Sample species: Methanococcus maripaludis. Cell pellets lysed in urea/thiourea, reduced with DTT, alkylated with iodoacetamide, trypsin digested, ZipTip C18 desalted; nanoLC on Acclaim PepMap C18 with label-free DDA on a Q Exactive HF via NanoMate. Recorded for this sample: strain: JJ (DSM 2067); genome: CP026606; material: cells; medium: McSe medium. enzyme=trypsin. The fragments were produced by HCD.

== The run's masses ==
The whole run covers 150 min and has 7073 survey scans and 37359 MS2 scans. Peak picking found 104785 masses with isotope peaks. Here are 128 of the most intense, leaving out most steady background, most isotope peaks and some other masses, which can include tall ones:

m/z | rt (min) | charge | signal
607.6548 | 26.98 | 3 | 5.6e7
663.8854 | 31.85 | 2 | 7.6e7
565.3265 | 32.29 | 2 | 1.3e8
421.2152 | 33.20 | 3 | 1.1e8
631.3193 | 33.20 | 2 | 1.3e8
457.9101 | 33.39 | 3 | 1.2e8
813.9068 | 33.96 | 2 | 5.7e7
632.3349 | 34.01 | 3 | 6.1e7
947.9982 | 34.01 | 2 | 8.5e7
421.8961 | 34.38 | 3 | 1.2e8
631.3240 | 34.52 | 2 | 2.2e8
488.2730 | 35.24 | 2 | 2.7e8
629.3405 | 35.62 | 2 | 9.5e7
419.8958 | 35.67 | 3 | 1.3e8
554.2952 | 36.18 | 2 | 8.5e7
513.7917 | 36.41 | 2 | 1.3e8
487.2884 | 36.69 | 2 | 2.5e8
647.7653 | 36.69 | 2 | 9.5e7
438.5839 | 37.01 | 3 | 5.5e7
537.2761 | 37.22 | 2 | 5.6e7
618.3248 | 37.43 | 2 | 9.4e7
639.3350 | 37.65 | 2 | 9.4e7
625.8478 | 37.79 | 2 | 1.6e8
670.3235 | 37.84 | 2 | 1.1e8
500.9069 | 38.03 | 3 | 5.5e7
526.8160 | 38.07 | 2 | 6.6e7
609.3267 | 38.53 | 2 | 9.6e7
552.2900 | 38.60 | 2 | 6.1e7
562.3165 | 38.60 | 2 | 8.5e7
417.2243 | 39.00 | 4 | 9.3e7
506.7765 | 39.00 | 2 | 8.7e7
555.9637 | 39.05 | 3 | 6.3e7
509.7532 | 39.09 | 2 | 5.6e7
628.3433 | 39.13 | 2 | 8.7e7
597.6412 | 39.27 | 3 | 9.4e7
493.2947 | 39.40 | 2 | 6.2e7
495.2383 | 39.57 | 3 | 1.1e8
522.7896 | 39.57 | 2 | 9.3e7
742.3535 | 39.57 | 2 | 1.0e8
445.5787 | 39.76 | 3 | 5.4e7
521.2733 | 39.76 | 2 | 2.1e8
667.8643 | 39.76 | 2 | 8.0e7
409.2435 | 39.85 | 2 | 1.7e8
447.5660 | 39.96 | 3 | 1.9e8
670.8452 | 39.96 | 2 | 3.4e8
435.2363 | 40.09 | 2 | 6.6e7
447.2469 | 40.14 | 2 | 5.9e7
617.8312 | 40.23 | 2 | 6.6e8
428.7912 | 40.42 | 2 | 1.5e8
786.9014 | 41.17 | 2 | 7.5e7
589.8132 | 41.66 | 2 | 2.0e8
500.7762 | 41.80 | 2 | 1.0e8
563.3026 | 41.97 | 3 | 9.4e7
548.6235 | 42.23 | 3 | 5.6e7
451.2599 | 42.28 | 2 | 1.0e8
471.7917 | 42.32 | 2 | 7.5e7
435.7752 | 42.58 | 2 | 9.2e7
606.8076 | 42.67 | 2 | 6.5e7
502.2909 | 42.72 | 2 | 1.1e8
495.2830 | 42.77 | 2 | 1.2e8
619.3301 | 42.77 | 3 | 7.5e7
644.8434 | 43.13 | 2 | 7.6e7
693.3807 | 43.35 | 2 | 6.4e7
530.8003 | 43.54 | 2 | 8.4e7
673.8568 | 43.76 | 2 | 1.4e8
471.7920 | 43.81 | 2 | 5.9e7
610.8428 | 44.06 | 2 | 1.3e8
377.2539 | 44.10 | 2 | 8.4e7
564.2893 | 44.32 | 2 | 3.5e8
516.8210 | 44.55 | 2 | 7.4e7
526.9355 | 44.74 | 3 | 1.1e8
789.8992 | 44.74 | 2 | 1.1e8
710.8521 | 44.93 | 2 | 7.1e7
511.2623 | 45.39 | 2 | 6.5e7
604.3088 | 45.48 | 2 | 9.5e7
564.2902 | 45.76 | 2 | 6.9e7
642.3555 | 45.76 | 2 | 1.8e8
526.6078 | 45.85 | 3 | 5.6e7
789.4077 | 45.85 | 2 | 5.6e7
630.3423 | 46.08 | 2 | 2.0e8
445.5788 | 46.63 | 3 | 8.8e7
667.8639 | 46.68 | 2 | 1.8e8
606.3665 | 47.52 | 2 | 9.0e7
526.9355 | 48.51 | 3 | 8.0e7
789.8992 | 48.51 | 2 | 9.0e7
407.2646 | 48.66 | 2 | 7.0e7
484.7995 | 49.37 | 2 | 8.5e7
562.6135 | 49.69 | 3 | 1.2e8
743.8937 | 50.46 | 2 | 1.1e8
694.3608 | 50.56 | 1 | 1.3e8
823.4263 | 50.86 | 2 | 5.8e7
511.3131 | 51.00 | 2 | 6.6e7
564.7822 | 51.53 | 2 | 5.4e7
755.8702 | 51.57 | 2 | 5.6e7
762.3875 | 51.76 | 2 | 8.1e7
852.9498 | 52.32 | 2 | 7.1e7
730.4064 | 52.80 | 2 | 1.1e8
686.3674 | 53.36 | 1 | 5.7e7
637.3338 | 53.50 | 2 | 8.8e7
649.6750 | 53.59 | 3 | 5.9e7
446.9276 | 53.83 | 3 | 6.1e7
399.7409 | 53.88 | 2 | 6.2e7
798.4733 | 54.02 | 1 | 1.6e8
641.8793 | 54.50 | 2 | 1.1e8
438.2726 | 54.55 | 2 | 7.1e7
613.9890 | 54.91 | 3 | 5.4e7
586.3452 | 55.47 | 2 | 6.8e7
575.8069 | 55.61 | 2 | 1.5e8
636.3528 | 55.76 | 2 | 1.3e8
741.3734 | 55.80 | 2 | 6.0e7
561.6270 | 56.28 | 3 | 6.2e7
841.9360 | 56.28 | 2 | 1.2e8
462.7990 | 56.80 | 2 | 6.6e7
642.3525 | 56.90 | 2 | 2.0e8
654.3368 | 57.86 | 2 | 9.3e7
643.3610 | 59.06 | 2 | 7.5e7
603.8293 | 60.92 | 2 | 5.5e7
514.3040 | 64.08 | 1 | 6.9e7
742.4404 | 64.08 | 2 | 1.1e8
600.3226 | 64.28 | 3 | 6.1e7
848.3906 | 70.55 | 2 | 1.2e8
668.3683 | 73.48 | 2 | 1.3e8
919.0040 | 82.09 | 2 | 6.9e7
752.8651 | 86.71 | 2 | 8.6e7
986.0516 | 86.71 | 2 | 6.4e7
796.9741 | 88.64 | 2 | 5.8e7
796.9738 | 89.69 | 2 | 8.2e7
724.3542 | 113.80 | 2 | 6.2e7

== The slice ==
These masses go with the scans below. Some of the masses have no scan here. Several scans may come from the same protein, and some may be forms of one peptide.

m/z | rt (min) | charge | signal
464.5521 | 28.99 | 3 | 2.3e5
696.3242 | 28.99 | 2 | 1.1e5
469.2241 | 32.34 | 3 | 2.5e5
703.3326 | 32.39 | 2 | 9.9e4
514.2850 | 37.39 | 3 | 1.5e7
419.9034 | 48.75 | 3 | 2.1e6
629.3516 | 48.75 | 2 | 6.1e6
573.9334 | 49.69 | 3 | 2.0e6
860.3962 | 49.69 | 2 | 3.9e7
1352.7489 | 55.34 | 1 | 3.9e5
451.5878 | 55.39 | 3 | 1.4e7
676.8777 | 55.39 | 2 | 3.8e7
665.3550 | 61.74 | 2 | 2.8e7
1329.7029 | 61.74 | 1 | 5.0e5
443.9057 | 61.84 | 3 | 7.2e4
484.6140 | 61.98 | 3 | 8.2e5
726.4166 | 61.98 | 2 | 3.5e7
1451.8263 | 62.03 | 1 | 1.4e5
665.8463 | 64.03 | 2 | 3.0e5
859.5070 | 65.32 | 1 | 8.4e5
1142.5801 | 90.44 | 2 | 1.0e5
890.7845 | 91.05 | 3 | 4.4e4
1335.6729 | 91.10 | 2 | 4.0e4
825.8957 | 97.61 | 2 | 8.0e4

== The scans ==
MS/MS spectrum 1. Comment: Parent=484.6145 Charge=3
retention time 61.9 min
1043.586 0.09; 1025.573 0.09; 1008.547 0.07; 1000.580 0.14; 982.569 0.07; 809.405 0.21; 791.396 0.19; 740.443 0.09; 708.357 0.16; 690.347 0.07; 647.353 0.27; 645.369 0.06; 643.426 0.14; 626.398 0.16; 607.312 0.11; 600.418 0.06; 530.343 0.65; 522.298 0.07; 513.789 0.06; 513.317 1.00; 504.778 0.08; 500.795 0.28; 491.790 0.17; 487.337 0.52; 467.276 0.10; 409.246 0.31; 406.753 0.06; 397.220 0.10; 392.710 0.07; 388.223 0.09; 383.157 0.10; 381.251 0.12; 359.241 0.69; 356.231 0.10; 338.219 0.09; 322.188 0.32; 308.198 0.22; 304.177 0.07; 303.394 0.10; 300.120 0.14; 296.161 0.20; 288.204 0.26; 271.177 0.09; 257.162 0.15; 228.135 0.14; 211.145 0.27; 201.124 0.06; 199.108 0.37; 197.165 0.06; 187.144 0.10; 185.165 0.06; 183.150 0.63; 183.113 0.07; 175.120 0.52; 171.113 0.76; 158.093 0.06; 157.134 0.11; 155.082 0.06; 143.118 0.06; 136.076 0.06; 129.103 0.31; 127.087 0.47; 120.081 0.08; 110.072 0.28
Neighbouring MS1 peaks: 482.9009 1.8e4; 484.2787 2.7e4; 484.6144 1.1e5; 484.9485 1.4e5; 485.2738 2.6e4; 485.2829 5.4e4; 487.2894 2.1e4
Fragment ions: 513.32 [y4-NH3], 171.11 [a2], 359.24 [y3], 530.34 [y4], 183.15 [PI-CO internal], 175.12 [y1], 199.11 [b2], 409.25 [b4], 211.15 [PI internal], 288.20 [y2], 308.20 [PPI internal], 809.41 [b8], 296.16 [b3], 791.40 [b8-H2O], 708.36 [b7], 626.40 [y5-NH3], 257.16 [y4-NH3++], 643.43 [y5], 300.12 [PSD internal], 381.25 [a4], 607.31 [PPIPSD internal], 356.23 [IK(+43.01)A internal], 1043.59 [y9], 271.18 [y2-NH3], 1025.57 [y9-H2O], 522.30 [y9++], 690.35 [b7-H2O], 513.79 [y9-NH3++], 158.09 [y1-NH3]
Assignment: TPPIPSDTIK(+43.01)AIR (confidence 90%)
Protein: Transcription termination factor FttA (fttA, Q6LZD5)

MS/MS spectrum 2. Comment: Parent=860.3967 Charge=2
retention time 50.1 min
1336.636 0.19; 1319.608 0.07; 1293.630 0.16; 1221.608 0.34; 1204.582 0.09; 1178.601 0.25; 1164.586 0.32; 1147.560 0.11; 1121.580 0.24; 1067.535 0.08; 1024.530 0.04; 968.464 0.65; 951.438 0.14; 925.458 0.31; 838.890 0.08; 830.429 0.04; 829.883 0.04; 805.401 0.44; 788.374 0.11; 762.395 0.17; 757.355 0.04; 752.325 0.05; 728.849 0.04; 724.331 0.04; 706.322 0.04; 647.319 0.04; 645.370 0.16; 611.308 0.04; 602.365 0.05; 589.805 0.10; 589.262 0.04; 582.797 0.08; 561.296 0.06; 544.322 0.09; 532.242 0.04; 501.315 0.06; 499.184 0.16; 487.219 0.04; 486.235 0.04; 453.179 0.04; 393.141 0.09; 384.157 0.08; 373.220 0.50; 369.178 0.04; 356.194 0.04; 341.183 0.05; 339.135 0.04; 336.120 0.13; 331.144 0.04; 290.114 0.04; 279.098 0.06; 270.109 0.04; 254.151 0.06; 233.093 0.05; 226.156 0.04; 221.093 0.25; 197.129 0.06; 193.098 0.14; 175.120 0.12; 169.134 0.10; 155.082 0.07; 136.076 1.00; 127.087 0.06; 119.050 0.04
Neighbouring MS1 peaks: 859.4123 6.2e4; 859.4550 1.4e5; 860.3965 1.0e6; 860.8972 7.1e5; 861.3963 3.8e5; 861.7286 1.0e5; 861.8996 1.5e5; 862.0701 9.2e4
Fragment ions: 136.08 [imm Y], 968.46 [y7], 373.22 [y3], 805.40 [y6], 1221.61 [y10], 1164.59 [y9], 221.09 [b2], 1336.64 [y11], 645.37 [y5], 499.18 [b4], 951.44 [y7-NH3], 193.10 [a2], 336.12 [GYD internal], 175.12 [y1], 788.37 [y6-NH3], 1147.56 [y9-NH3], 169.13 [PV-CO internal], 1204.58 [y10-NH3], 393.14 [GYDG internal], 544.32 [y4], 582.80 [y9++], 384.16 [b3], 1067.54 [y8], 1319.61 [y11-NH3], 155.08 [GP internal], 279.10 [YD internal], 127.09 [GP-CO internal], 197.13 [PV internal], 254.15 [GPV internal], 752.33 [b7], 356.19 [y3-NH3], 724.33 [a7], 270.11 [DGP internal], 611.31 [y10++], 369.18 [DGPV internal]
Assignment: YGYDGPVYC(+57.02)TK(+43.01)PTR (confidence 90%)
Protein: Transcription termination factor FttA (fttA, Q6LZD5)

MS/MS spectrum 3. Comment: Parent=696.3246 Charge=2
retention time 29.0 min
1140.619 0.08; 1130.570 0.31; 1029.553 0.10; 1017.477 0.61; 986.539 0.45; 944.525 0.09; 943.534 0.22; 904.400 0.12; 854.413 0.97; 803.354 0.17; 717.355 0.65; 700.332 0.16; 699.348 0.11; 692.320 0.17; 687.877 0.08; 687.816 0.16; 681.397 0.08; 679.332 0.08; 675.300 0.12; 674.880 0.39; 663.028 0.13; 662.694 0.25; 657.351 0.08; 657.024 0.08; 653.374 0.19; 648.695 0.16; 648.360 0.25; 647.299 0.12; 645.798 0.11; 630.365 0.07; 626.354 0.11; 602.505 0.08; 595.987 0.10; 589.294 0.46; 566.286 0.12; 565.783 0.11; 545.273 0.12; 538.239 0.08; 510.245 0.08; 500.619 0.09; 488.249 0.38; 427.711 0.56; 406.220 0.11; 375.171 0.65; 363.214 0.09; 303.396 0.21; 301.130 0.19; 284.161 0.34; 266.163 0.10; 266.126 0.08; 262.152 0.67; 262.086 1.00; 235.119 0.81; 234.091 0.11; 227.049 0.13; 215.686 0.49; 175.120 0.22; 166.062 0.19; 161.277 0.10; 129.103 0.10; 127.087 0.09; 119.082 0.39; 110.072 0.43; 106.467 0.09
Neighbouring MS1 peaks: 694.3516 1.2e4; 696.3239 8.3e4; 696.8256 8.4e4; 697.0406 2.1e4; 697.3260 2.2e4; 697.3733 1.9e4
Fragment ions: 262.09 [b2], 854.41 [y7], 262.15 [y2], 375.17 [b3], 717.36 [y6], 1017.48 [y8], 427.71 [y7++], 589.29 [y5], 110.07 [imm H], 488.25 [y4], 1130.57 [y9], 175.12 [y1], 301.13 [YH internal], 803.35 [b6], 687.82 [p-NH3++], 700.33 [y6-NH3], 675.30 [b5], 904.40 [b7], 647.30 [a5], 566.29 [y9++ 13C], 645.80 [y10++], 565.78 [y9++], 234.09 [a2], 699.35 [y6-H2O], 266.13 [HQ internal], 538.24 [b4]
Assignment: TC(+57.02)LYHQTPESR (confidence 99%)
Protein: Transcription termination factor FttA (fttA, Q6LZD5)

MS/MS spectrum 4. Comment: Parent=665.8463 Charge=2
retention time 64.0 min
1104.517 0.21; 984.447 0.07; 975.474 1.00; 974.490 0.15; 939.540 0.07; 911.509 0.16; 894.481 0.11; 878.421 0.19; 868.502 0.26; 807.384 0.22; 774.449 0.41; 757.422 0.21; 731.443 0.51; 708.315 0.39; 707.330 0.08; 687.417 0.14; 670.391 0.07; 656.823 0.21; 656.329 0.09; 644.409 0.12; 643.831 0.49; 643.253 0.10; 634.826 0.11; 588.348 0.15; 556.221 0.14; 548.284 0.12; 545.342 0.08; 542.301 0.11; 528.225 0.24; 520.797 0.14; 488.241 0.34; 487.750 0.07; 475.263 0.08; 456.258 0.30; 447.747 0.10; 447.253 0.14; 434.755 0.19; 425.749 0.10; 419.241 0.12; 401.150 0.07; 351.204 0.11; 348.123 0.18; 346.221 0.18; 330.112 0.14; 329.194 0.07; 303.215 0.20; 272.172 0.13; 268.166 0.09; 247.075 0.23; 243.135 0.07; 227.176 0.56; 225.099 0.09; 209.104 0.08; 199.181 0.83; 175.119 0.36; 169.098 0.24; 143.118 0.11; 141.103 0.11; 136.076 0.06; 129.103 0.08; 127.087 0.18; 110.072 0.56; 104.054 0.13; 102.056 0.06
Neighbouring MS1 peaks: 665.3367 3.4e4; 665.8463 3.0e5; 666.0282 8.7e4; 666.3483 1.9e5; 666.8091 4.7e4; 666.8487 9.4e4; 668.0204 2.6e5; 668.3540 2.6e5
Fragment ions: 975.47 [y8], 199.18 [a2], 227.18 [b2], 708.32 [y5], 175.12 [y1], 488.24 [y8++], 807.38 [y6], 1104.52 [y9], 878.42 [y7], 272.17 [y2], 419.24 [y3], 548.28 [y4], 268.17 [PAV internal], 102.06 [imm E]
Assignment: LLEPAVC(+57.02)Q(+0.98)FPR (confidence 99%)
Protein: Transcription termination factor FttA (fttA, Q6LZD5)

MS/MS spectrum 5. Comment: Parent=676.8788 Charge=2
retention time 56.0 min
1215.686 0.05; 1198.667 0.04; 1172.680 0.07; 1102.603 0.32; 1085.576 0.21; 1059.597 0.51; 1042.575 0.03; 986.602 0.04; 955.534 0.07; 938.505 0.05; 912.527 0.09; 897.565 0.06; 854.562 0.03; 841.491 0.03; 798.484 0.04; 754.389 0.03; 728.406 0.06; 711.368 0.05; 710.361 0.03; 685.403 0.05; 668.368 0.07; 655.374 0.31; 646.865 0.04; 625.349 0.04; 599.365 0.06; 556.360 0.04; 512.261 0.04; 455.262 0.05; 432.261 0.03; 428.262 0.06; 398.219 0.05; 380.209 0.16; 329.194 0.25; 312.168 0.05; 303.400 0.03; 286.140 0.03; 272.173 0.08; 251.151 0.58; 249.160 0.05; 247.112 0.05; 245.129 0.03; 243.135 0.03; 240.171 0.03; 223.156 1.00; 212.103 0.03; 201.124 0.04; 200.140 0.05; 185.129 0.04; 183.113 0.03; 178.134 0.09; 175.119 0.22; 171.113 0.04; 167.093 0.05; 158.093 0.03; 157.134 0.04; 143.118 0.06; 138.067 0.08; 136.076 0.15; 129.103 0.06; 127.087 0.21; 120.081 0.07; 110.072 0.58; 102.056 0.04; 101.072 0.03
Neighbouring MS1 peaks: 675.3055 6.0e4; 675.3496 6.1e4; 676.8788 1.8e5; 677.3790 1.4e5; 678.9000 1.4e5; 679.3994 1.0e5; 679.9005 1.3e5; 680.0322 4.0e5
Fragment ions: 223.16 [a2], 251.15 [b2], 110.07 [imm H], 1102.60 [y9], 329.19 [y3], 175.12 [y1], 1085.58 [y9-NH3], 380.21 [b3-H2O], 120.08 [imm F], 668.37 [p-NH3++], 955.53 [y8], 728.41 [y6], 428.26 [y4], 599.37 [y5], 938.51 [y8-NH3], 398.22 [b3], 1215.69 [y10], 312.17 [y3-NH3], 512.26 [b4], 625.35 [b5], 1198.67 [y10-NH3], 102.06 [imm E], 243.14 [LE internal], 754.39 [b6], 841.49 [y7], 158.09 [y1-NH3]
Assignment: HIFNLEK(+43.01)VPGR (confidence 90%)
Protein: Coenzyme F420 hydrogenase subunit beta (HNP85_001518, A0A8T4H3Z4)

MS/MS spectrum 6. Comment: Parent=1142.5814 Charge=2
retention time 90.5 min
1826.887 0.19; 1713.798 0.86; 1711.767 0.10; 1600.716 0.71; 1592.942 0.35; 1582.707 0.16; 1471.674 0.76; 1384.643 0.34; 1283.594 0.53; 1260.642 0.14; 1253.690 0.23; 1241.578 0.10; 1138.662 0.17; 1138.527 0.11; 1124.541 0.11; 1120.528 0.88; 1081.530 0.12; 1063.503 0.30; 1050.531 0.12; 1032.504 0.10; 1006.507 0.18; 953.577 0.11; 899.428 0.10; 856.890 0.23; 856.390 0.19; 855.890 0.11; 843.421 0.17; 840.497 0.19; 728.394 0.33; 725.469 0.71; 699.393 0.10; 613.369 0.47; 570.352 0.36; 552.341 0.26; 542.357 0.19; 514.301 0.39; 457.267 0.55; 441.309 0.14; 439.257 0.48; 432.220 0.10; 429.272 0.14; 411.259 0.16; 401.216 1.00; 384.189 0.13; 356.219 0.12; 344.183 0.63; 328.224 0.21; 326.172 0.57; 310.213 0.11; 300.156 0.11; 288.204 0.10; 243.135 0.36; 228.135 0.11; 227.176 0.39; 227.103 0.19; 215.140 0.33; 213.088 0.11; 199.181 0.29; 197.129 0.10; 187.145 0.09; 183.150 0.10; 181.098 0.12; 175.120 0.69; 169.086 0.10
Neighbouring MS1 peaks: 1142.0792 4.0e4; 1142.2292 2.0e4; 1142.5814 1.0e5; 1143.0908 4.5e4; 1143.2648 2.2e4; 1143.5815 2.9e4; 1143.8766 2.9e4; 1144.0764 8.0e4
Fragment ions: 401.22 [y3], 1120.53 [y10], 1713.80 [y15], 1471.67 [y13], 1600.72 [y14], 175.12 [y1], 344.18 [b3], 326.17 [b3-H2O], 457.27 [b4], 1283.59 [y11], 439.26 [b4-H2O], 613.37 [y5], 227.18 [LI internal], 514.30 [y4], 243.14 [b2], 570.35 [b5], 1384.64 [y12], 728.39 [y6], 215.14 [a2], 1063.50 [y9], 199.18 [LI-CO internal], 552.34 [b5-H2O], 328.22 [TLI internal], 1826.89 [y16], 227.10 [PE internal], 542.36 [a5], 843.42 [y7], 1582.71 [y14-H2O], 441.31 [TLII internal], 429.27 [a4], 384.19 [y3-NH3], 356.22 [IIE internal], 310.21 [VLP internal]
Assignment: LETLIIESTYGGYDDVLPER selected as M+1 (confidence 99%)
Protein: Transcription termination factor FttA (fttA, Q6LZD5)

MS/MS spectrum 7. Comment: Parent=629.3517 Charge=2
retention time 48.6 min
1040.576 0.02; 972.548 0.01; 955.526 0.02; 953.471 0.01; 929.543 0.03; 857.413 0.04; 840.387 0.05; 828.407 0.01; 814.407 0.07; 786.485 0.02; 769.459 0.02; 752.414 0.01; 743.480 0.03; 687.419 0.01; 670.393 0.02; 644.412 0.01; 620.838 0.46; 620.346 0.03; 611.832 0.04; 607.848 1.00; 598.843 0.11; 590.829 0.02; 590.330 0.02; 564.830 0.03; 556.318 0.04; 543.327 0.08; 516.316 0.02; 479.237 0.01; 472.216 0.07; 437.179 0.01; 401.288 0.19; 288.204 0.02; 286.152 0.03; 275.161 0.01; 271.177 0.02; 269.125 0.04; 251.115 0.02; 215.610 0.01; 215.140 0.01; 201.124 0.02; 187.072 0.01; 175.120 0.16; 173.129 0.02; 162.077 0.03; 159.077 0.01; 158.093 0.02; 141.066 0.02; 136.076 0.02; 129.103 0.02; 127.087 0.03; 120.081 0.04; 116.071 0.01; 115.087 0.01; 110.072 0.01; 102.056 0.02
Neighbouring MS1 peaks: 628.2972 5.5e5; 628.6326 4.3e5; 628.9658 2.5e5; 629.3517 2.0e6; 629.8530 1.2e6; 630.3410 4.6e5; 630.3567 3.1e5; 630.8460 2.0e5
Fragment ions: 620.84 [p-NH3++], 401.29 [y3], 175.12 [y1], 472.22 [b4], 840.39 [b7-NH3], 269.13 [b2-NH3], 556.32 [y9-NH3++], 857.41 [b7], 564.83 [y9++], 620.35 [p-H2O++], 286.15 [b2], 516.32 [y4], 271.18 [y2-NH3], 288.20 [y2], 786.49 [y6], 955.53 [y8-NH3], 769.46 [y6-NH3], 102.06 [a1], 158.09 [y1-NH3], 670.39 [y5-NH3], 953.47 [b8-NH3], 972.55 [y8], 159.08 [AD-CO internal], 187.07 [AD internal], 687.42 [y5]
Assignment: ERADVK(+43.01)DILR (confidence 90%)
Protein: Transcription termination factor FttA (fttA, Q6LZD5)

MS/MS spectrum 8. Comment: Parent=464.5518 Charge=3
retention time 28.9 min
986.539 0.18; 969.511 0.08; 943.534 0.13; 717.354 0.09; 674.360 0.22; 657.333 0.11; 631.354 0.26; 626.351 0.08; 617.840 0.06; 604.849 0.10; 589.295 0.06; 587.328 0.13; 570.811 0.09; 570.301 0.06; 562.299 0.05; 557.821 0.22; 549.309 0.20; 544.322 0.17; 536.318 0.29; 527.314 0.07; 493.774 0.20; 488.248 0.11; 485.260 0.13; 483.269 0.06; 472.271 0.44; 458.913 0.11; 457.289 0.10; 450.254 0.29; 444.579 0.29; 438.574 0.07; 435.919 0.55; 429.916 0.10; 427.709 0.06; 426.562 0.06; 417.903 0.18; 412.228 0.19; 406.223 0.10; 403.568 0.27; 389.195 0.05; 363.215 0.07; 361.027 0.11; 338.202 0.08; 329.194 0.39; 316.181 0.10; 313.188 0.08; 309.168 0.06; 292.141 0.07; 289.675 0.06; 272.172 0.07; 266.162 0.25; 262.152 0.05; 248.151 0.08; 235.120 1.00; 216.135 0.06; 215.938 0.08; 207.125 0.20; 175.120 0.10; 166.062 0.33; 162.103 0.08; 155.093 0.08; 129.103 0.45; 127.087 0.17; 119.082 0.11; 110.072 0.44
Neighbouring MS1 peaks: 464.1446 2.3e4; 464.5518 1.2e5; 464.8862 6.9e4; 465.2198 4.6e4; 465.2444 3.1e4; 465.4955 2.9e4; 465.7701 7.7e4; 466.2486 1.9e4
Same neutral mass as scan 3, at another charge and at about the same time. Shared peaks include that scan's y1, y2, y4, y5, y6 and y7++.
Fragment ions: 110.07 [imm H], 488.25 [y4], 175.12 [y1], 717.35 [y6], 427.71 [y7++], 589.30 [y5], 262.15 [y2]
Assignment: TC(+57.02)LYHQTPESR (confidence 90%)
Protein: Transcription termination factor FttA (fttA, Q6LZD5)

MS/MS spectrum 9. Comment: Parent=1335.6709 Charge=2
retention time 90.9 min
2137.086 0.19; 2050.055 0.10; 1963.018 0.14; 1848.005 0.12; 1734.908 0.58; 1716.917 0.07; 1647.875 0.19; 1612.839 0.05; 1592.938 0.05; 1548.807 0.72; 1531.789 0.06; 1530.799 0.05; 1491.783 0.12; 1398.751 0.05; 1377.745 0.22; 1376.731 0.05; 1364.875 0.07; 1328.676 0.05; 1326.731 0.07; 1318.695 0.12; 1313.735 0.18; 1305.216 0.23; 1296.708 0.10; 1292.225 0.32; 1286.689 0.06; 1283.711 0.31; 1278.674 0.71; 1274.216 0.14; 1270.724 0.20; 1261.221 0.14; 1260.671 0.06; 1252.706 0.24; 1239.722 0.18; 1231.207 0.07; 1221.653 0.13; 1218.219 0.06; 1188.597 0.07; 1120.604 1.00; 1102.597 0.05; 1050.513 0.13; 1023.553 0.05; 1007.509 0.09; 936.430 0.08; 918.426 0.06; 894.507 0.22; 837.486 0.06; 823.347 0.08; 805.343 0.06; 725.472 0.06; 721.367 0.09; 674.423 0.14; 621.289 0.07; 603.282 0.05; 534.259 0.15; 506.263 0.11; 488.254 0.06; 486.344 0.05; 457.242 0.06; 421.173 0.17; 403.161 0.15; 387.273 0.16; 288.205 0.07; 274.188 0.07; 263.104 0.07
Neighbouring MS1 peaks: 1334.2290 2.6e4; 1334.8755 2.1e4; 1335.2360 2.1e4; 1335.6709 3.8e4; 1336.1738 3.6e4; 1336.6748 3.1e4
Fragment ions: 1120.60 [y10], 1548.81 [y15], 1278.67 [y12], 1734.91 [y17], 894.51 [y8], 1377.75 [y13], 1647.88 [y16], 2137.09 [y21], 421.17 [b4], 387.27 [y3], 534.26 [b5], 403.16 [b4-H2O], 1963.02 [y19], 674.42 [y6], 1221.65 [y11], 1491.78 [y14], 1848.01 [y18], 506.26 [a5], 2050.06 [y20], 823.35 [b8], 936.43 [b9], 263.10 [b2], 274.19 [y2], 621.29 [b6], 1260.67 [y12-H2O], 805.34 [b8-H2O], 1531.79 [y15-NH3], 837.49 [y7], 918.43 [b9-H2O], 1023.55 [y9], 1530.80 [y15-H2O], 486.34 [y4], 603.28 [b6-H2O], 1102.60 [y10-H2O]
Assignment: DFTGISSDISVGNVGTPEGYSTVLVR (confidence 99%)
Protein: Coenzyme F420 hydrogenase subunit beta (HNP85_001518, A0A8T4H3Z4)

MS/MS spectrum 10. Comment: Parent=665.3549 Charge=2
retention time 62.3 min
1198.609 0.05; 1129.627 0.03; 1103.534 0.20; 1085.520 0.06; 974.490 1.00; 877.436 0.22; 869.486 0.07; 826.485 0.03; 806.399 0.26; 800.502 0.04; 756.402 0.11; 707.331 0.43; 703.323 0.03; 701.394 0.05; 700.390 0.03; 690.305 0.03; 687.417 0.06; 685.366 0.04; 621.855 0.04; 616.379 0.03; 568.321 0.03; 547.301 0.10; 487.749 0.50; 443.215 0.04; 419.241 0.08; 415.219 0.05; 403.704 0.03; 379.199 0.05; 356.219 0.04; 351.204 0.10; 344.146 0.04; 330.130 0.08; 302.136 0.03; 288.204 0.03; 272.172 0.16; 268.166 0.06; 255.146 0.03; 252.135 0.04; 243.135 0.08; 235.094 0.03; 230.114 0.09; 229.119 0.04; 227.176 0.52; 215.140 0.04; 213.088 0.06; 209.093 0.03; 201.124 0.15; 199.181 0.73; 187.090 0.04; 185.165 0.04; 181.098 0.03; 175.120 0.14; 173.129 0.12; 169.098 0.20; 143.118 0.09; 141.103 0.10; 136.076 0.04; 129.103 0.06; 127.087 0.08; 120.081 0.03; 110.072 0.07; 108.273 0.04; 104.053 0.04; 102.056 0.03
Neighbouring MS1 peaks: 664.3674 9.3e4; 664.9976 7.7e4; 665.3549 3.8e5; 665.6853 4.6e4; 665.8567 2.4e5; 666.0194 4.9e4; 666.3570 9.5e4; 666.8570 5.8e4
Relative to scan 4, this peptide measures about 0.98 Da lighter. Shared peaks include that scan's b2, y1, y2 and y3. Shifted by that mass: that scan's y4 to 547.30, y5 to 707.33, y6 to 806.40, y7 to 877.44, y8 to 974.49.
Fragment ions: 974.49 [y8], 199.18 [a2], 227.18 [b2], 487.75 [y8++], 707.33 [y5], 806.40 [y6], 877.44 [y7], 169.10 [PA internal], 1103.53 [y9], 272.17 [y2], 175.12 [y1], 141.10 [PA-CO internal], 547.30 [y4], 419.24 [y3], 243.14 [LE internal], 1085.52 [y9-H2O], 268.17 [PAV internal], 1198.61 [y10-H2O], 215.14 [LE-CO internal], 356.22 [b3], 255.15 [y2-NH3], 102.06 [imm E], 120.08 [imm F], 703.32 [PAVC(+57.02)QF internal], 690.31 [y5-NH3], 403.70 [y6++]
Assignment: LLEPAVC(+57.02)QFPR (confidence 99%)
Protein: Transcription termination factor FttA (fttA, Q6LZD5)

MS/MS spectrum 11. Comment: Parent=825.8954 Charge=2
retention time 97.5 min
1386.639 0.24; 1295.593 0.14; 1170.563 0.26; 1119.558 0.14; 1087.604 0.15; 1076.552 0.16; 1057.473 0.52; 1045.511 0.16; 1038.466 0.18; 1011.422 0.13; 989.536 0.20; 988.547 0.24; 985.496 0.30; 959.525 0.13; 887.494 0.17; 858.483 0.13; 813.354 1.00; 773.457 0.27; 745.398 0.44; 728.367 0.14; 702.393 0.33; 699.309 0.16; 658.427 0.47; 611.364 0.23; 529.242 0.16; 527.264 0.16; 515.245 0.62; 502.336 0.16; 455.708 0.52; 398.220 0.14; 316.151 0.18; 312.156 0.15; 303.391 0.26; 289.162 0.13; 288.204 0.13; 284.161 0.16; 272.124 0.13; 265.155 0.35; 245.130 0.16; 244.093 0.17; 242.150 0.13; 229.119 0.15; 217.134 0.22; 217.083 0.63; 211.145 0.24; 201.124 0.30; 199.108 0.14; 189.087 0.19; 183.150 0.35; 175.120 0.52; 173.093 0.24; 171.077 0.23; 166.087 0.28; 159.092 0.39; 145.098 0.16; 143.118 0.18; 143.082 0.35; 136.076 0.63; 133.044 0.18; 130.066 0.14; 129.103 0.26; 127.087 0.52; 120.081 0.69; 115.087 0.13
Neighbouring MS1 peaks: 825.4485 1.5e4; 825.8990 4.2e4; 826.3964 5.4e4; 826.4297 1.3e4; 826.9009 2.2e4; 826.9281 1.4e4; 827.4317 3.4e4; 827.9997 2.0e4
Fragment ions: 813.35 [b7], 120.08 [imm F], 455.71 [b8++], 1057.47 [b9], 265.16 [y2], 166.09 [y1], 1170.56 [b10], 1386.64 [b12], 316.15 [SEV internal], 527.26 [b4], 699.31 [b6], 529.24 [b9++], 398.22 [b3]
Assignment: IFHEGDNPFLSEVF (confidence 99%)
Protein: Transcription termination factor FttA (fttA, Q6LZD5)

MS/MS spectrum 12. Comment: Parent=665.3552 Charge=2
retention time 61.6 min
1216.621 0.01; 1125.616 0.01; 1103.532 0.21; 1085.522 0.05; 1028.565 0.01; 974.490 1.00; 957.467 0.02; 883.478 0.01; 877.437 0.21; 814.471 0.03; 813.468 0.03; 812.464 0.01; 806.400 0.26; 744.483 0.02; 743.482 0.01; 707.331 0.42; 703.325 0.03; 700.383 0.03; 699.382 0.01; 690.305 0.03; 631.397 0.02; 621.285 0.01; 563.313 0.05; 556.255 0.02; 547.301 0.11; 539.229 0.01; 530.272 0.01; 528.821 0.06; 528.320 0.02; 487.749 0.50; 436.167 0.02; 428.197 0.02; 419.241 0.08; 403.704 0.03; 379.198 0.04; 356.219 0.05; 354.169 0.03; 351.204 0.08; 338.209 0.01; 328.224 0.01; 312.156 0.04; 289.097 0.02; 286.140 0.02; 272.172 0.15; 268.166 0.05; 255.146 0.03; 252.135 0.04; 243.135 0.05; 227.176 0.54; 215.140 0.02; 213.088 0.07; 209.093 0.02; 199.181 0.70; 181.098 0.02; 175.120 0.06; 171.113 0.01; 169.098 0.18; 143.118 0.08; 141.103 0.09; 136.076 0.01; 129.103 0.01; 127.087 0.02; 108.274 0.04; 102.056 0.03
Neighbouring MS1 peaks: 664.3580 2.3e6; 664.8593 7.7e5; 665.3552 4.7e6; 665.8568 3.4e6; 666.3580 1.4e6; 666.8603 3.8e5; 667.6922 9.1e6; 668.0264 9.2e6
The same precursor as scan 10. Shared peaks include scan 10's y4, y5, y6, y6++, y7, y8, y8++ and y9.
Fragment ions: 974.49 [y8], 199.18 [a2], 227.18 [b2], 487.75 [y8++], 707.33 [y5], 806.40 [y6], 877.44 [y7], 1103.53 [y9], 169.10 [PA internal], 272.17 [y2], 547.30 [y4], 141.10 [PA-CO internal], 419.24 [y3], 143.12 [AV-CO internal], 175.12 [y1], 243.14 [LE internal], 268.17 [PAV internal], 356.22 [b3], 1085.52 [y9-H2O], 255.15 [y2-NH3], 102.06 [imm E], 354.17 [y5++], 690.31 [y5-NH3], 403.70 [y6++], 703.33 [PAVC(+57.02)QF internal], 289.10 [C(+57.02)Q internal], 957.47 [y8-NH3], 436.17 [C(+57.02)QF internal], 556.26 [PAVC(+57.02)Q internal], 215.14 [LE-CO internal], 428.20 [PAVC(+57.02) internal], 328.22 [a3], 1216.62 [y10], 338.21 [b3-H2O], 530.27 [y4-NH3], 171.11 [AV internal]
Assignment: LLEPAVC(+57.02)QFPR (confidence 99%)
Protein: Transcription termination factor FttA (fttA, Q6LZD5)

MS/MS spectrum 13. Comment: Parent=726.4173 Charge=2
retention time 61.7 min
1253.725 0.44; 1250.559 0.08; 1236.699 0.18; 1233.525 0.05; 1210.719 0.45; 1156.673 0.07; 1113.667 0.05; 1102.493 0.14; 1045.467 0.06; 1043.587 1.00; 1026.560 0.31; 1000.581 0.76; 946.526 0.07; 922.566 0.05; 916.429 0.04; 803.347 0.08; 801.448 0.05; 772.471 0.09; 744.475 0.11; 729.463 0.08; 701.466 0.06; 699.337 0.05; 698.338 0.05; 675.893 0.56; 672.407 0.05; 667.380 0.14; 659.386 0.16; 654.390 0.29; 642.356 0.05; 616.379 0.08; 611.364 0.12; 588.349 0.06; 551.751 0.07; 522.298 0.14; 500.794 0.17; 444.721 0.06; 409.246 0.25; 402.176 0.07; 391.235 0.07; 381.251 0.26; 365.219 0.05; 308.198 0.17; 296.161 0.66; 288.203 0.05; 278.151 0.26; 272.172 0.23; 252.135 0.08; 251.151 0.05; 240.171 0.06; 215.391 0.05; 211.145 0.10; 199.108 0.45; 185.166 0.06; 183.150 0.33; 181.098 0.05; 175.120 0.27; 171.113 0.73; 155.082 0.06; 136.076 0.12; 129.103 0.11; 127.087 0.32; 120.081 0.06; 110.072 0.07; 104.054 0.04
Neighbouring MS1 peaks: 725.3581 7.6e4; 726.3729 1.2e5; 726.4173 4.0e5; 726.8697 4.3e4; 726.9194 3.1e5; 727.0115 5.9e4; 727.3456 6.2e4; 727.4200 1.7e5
The same neutral mass as scan 1, in a different charge state and at about the same time. The peaks in common include that scan's b2, b3, b4, y1, y2, y9 and y9++.
Fragment ions: 1043.59 [y9], 171.11 [a2], 296.16 [b3], 675.89 [y12++], 199.11 [b2], 1253.73 [y11], 183.15 [PI-CO internal], 1026.56 [y9-NH3], 175.12 [y1], 278.15 [b3-H2O], 381.25 [a4], 409.25 [b4], 1236.70 [y11-NH3], 308.20 [PPI internal], 522.30 [y9++], 667.38 [y12-NH3++], 744.48 [y6], 211.15 [PI internal], 391.24 [b4-H2O], 946.53 [y8], 1156.67 [y10], 181.10 [b2-H2O], 288.20 [y2]
Assignment: TPPIPSDTIK(+43.01)AIR (confidence 85%)
Protein: Transcription termination factor FttA (fttA, Q6LZD5)

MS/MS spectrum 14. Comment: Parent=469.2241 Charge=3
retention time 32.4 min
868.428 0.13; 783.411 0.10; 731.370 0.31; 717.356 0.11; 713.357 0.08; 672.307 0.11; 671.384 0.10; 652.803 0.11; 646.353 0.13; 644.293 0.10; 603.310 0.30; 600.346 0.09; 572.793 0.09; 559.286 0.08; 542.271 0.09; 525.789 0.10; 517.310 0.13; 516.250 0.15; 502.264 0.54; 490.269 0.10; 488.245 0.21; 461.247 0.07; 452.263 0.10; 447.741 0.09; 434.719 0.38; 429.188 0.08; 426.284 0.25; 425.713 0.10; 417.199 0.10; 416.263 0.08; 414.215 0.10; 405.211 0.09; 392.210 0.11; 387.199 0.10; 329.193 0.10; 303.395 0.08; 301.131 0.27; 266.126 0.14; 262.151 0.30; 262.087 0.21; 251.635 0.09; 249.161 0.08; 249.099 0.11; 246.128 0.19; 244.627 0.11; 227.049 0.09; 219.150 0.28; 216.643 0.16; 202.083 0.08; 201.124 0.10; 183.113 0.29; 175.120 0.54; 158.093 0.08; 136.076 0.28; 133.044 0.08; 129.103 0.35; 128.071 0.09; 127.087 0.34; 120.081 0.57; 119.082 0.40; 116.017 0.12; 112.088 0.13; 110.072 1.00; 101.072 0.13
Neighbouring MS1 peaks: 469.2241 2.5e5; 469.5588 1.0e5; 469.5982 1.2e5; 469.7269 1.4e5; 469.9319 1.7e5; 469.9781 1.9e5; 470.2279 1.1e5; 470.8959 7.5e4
Against scan 3, the neutral mass is about 14.02 Da heavier. Shared peaks include scan 3's b2, y1 and y2. Shifted by that mass, divided by the ion's charge: scan 3's y4 to 502.26, y5 to 603.31, y6 to 731.37, y7 to 868.43, y7++ to 434.72.
Fragment ions: 110.07 [imm H], 502.26 [y4], 175.12 [y1], 434.72 [y7++], 731.37 [y6], 262.15 [y2], 603.31 [y5], 136.08 [imm Y], 301.13 [YH internal], 262.09 [b2], 516.25 [y8++], 266.13 [HQ internal], 868.43 [y7], 101.07 [imm Q], 112.09 [imm R-NH3], 652.80 [y10++], 387.20 [y3-H2O], 644.29 [y10-NH3++], 414.22 [LYH internal], 425.71 [y7-H2O++], 542.27 [LYHQ internal], 405.21 [y3], 572.79 [y9++], 251.64 [y4++], 158.09 [y1-NH3], 133.04 [imm C(cam)], 429.19 [YHQ internal], 713.36 [y6-H2O]
Assignment: TC(+57.02)LYHQTPE(+14.02)SR (confidence 90%)
Protein: Transcription termination factor FttA (fttA, Q6LZD5)

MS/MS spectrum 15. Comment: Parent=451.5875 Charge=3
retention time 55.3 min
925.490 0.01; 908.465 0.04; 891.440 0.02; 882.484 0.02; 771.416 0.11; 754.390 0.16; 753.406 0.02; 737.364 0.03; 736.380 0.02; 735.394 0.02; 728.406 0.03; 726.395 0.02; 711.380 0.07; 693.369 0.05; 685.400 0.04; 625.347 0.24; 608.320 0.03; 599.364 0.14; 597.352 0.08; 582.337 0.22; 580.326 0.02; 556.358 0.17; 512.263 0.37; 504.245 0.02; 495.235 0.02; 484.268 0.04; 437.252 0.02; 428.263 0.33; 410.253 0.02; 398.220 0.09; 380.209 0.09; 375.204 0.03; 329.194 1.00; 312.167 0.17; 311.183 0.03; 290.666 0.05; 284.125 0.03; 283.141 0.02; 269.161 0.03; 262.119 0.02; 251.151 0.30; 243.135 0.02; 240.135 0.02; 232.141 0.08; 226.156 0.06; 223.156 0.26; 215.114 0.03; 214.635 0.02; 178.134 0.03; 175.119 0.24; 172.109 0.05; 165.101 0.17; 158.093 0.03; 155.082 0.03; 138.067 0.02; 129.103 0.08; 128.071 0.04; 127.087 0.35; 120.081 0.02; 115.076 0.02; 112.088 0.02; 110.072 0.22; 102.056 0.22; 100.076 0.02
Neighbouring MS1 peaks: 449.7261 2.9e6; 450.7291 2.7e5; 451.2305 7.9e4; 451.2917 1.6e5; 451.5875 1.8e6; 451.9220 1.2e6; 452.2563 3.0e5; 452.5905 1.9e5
The same neutral mass as scan 5, at another charge. The peaks in common include scan 5's b4, b5, b6, y1, y3, y4, y5 and y6.
Fragment ions: 329.19 [y3], 512.26 [b4], 127.09 [PG-CO internal], 428.26 [y4], 251.15 [b2], 223.16 [a2], 175.12 [y1], 625.35 [b5], 582.34 [y5-NH3], 102.06 [imm E], 110.07 [imm H], 165.10 [y3++], 312.17 [y3-NH3], 754.39 [b6], 599.36 [y5], 380.21 [b3-H2O], 398.22 [b3], 597.35 [a5], 232.14 [y2], 711.38 [y6-NH3], 484.27 [a4], 908.47 [b7-NH3], 375.20 [IFN internal], 158.09 [y1-NH3], 311.18 [y3-H2O], 608.32 [b5-NH3], 737.36 [b6-NH3], 728.41 [y6], 215.11 [y2-NH3], 155.08 [PG internal], 120.08 [imm F], 262.12 [FN internal], 736.38 [b6-H2O], 243.14 [LE internal], 726.40 [a6], 112.09 [imm R-NH3], 214.64 [y4++], 410.25 [y4-H2O], 504.25 [FNLE internal], 495.24 [b4-NH3], 925.49 [b7]
Assignment: HIFNLEK(+43.01)VPGR (confidence 90%)
Protein: Coenzyme F420 hydrogenase subunit beta (HNP85_001518, A0A8T4H3Z4)

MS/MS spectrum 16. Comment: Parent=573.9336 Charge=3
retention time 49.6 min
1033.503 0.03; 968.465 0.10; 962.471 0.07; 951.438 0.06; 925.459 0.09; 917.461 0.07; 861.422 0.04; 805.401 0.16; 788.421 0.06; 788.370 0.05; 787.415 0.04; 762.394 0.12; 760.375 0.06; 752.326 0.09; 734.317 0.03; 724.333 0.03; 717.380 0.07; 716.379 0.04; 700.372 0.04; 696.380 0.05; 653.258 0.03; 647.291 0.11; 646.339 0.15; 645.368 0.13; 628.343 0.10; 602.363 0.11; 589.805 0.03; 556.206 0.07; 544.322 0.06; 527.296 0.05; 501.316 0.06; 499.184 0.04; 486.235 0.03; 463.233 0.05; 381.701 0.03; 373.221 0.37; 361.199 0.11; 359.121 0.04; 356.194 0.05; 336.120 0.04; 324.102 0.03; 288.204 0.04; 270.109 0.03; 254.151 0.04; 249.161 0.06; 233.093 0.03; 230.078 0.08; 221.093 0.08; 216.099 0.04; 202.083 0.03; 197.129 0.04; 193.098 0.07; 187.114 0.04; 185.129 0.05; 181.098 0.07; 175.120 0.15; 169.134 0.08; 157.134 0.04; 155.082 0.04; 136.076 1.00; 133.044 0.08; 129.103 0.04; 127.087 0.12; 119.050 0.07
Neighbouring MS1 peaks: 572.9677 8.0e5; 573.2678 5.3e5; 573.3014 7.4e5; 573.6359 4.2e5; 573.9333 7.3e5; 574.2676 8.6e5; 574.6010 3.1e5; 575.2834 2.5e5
The same neutral mass as scan 2, at another charge and at about the same time. Recurring here: scan 2's b4, b7, y1, y3, y4, y5, y6 and y7.
Fragment ions: 136.08 [imm Y], 373.22 [y3], 805.40 [y6], 175.12 [y1], 645.37 [y5], 127.09 [GP-CO internal], 628.34 [y5-NH3], 968.47 [y7], 752.33 [b7], 221.09 [b2], 133.04 [imm C(cam)], 169.13 [PV-CO internal], 556.21 [b5], 193.10 [a2], 544.32 [y4], 951.44 [y7-NH3], 356.19 [y3-NH3], 788.37 [y6-NH3], 527.30 [y4-NH3], 499.18 [b4], 155.08 [GP internal], 187.11 [y3++], 336.12 [GYD internal], 254.15 [GPV internal], 197.13 [PV internal], 270.11 [DGP internal], 724.33 [a7], 734.32 [b7-H2O], 653.26 [b6], 324.10 [YC(+57.02) internal]
Assignment: YGYDGPVYC(+57.02)TK(+43.01)PTR (confidence 90%)
Protein: Transcription termination factor FttA (fttA, Q6LZD5)

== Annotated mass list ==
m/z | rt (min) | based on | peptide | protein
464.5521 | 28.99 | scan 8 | TC(+57.02)LYHQTPESR | fttA
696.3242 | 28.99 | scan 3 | TC(+57.02)LYHQTPESR | fttA
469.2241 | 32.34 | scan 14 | TC(+57.02)LYHQTPE(+14.02)SR | fttA
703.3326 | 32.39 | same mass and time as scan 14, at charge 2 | TC(+57.02)LYHQTPE(+14.02)SR | fttA
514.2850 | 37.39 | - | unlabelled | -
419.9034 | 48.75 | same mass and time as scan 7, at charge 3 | ERADVK(+43.01)DILR | fttA
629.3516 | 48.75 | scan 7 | ERADVK(+43.01)DILR | fttA
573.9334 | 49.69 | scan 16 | YGYDGPVYC(+57.02)TK(+43.01)PTR | fttA
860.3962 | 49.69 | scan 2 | YGYDGPVYC(+57.02)TK(+43.01)PTR | fttA
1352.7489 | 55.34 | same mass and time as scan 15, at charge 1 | HIFNLEK(+43.01)VPGR | Coenzyme F420 hydrogenase subunit beta (A0A8T4H3Z4)
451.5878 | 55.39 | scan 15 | HIFNLEK(+43.01)VPGR | Coenzyme F420 hydrogenase subunit beta (A0A8T4H3Z4)
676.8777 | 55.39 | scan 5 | HIFNLEK(+43.01)VPGR | Coenzyme F420 hydrogenase subunit beta (A0A8T4H3Z4)
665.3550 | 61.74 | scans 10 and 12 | LLEPAVC(+57.02)QFPR | fttA
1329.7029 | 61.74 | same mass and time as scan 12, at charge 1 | LLEPAVC(+57.02)QFPR | fttA
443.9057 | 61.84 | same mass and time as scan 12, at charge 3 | LLEPAVC(+57.02)QFPR | fttA
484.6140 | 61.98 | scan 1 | TPPIPSDTIK(+43.01)AIR | fttA
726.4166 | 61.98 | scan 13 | TPPIPSDTIK(+43.01)AIR | fttA
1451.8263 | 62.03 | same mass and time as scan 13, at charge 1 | TPPIPSDTIK(+43.01)AIR | fttA
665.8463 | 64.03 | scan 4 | LLEPAVC(+57.02)Q(+0.98)FPR | fttA
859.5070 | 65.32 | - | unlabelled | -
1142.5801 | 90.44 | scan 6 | LETLIIESTYGGYDDVLPER selected as M+1 | fttA
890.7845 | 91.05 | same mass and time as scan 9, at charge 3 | DFTGISSDISVGNVGTPEGYSTVLVR | Coenzyme F420 hydrogenase subunit beta (A0A8T4H3Z4)
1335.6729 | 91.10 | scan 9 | DFTGISSDISVGNVGTPEGYSTVLVR | Coenzyme F420 hydrogenase subunit beta (A0A8T4H3Z4)
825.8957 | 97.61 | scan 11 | IFHEGDNPFLSEVF | fttA

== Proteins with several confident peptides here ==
- Scans 1, 2, 3, 4, 6, 7, 8, 10, 11, 12, 13, 14 and 16: 7 peptides of Transcription termination factor FttA (fttA, Q6LZD5). These scans cover residues 135-147, 153-162, 194-204, 256-269, 359-389 and 468-481 of its 635 residues.
- Scans 5, 9 and 15: 2 peptides of Coenzyme F420 hydrogenase subunit beta (HNP85_001518, A0A8T4H3Z4). These scans cover residues 89-99 and 291-316 of its 359 residues.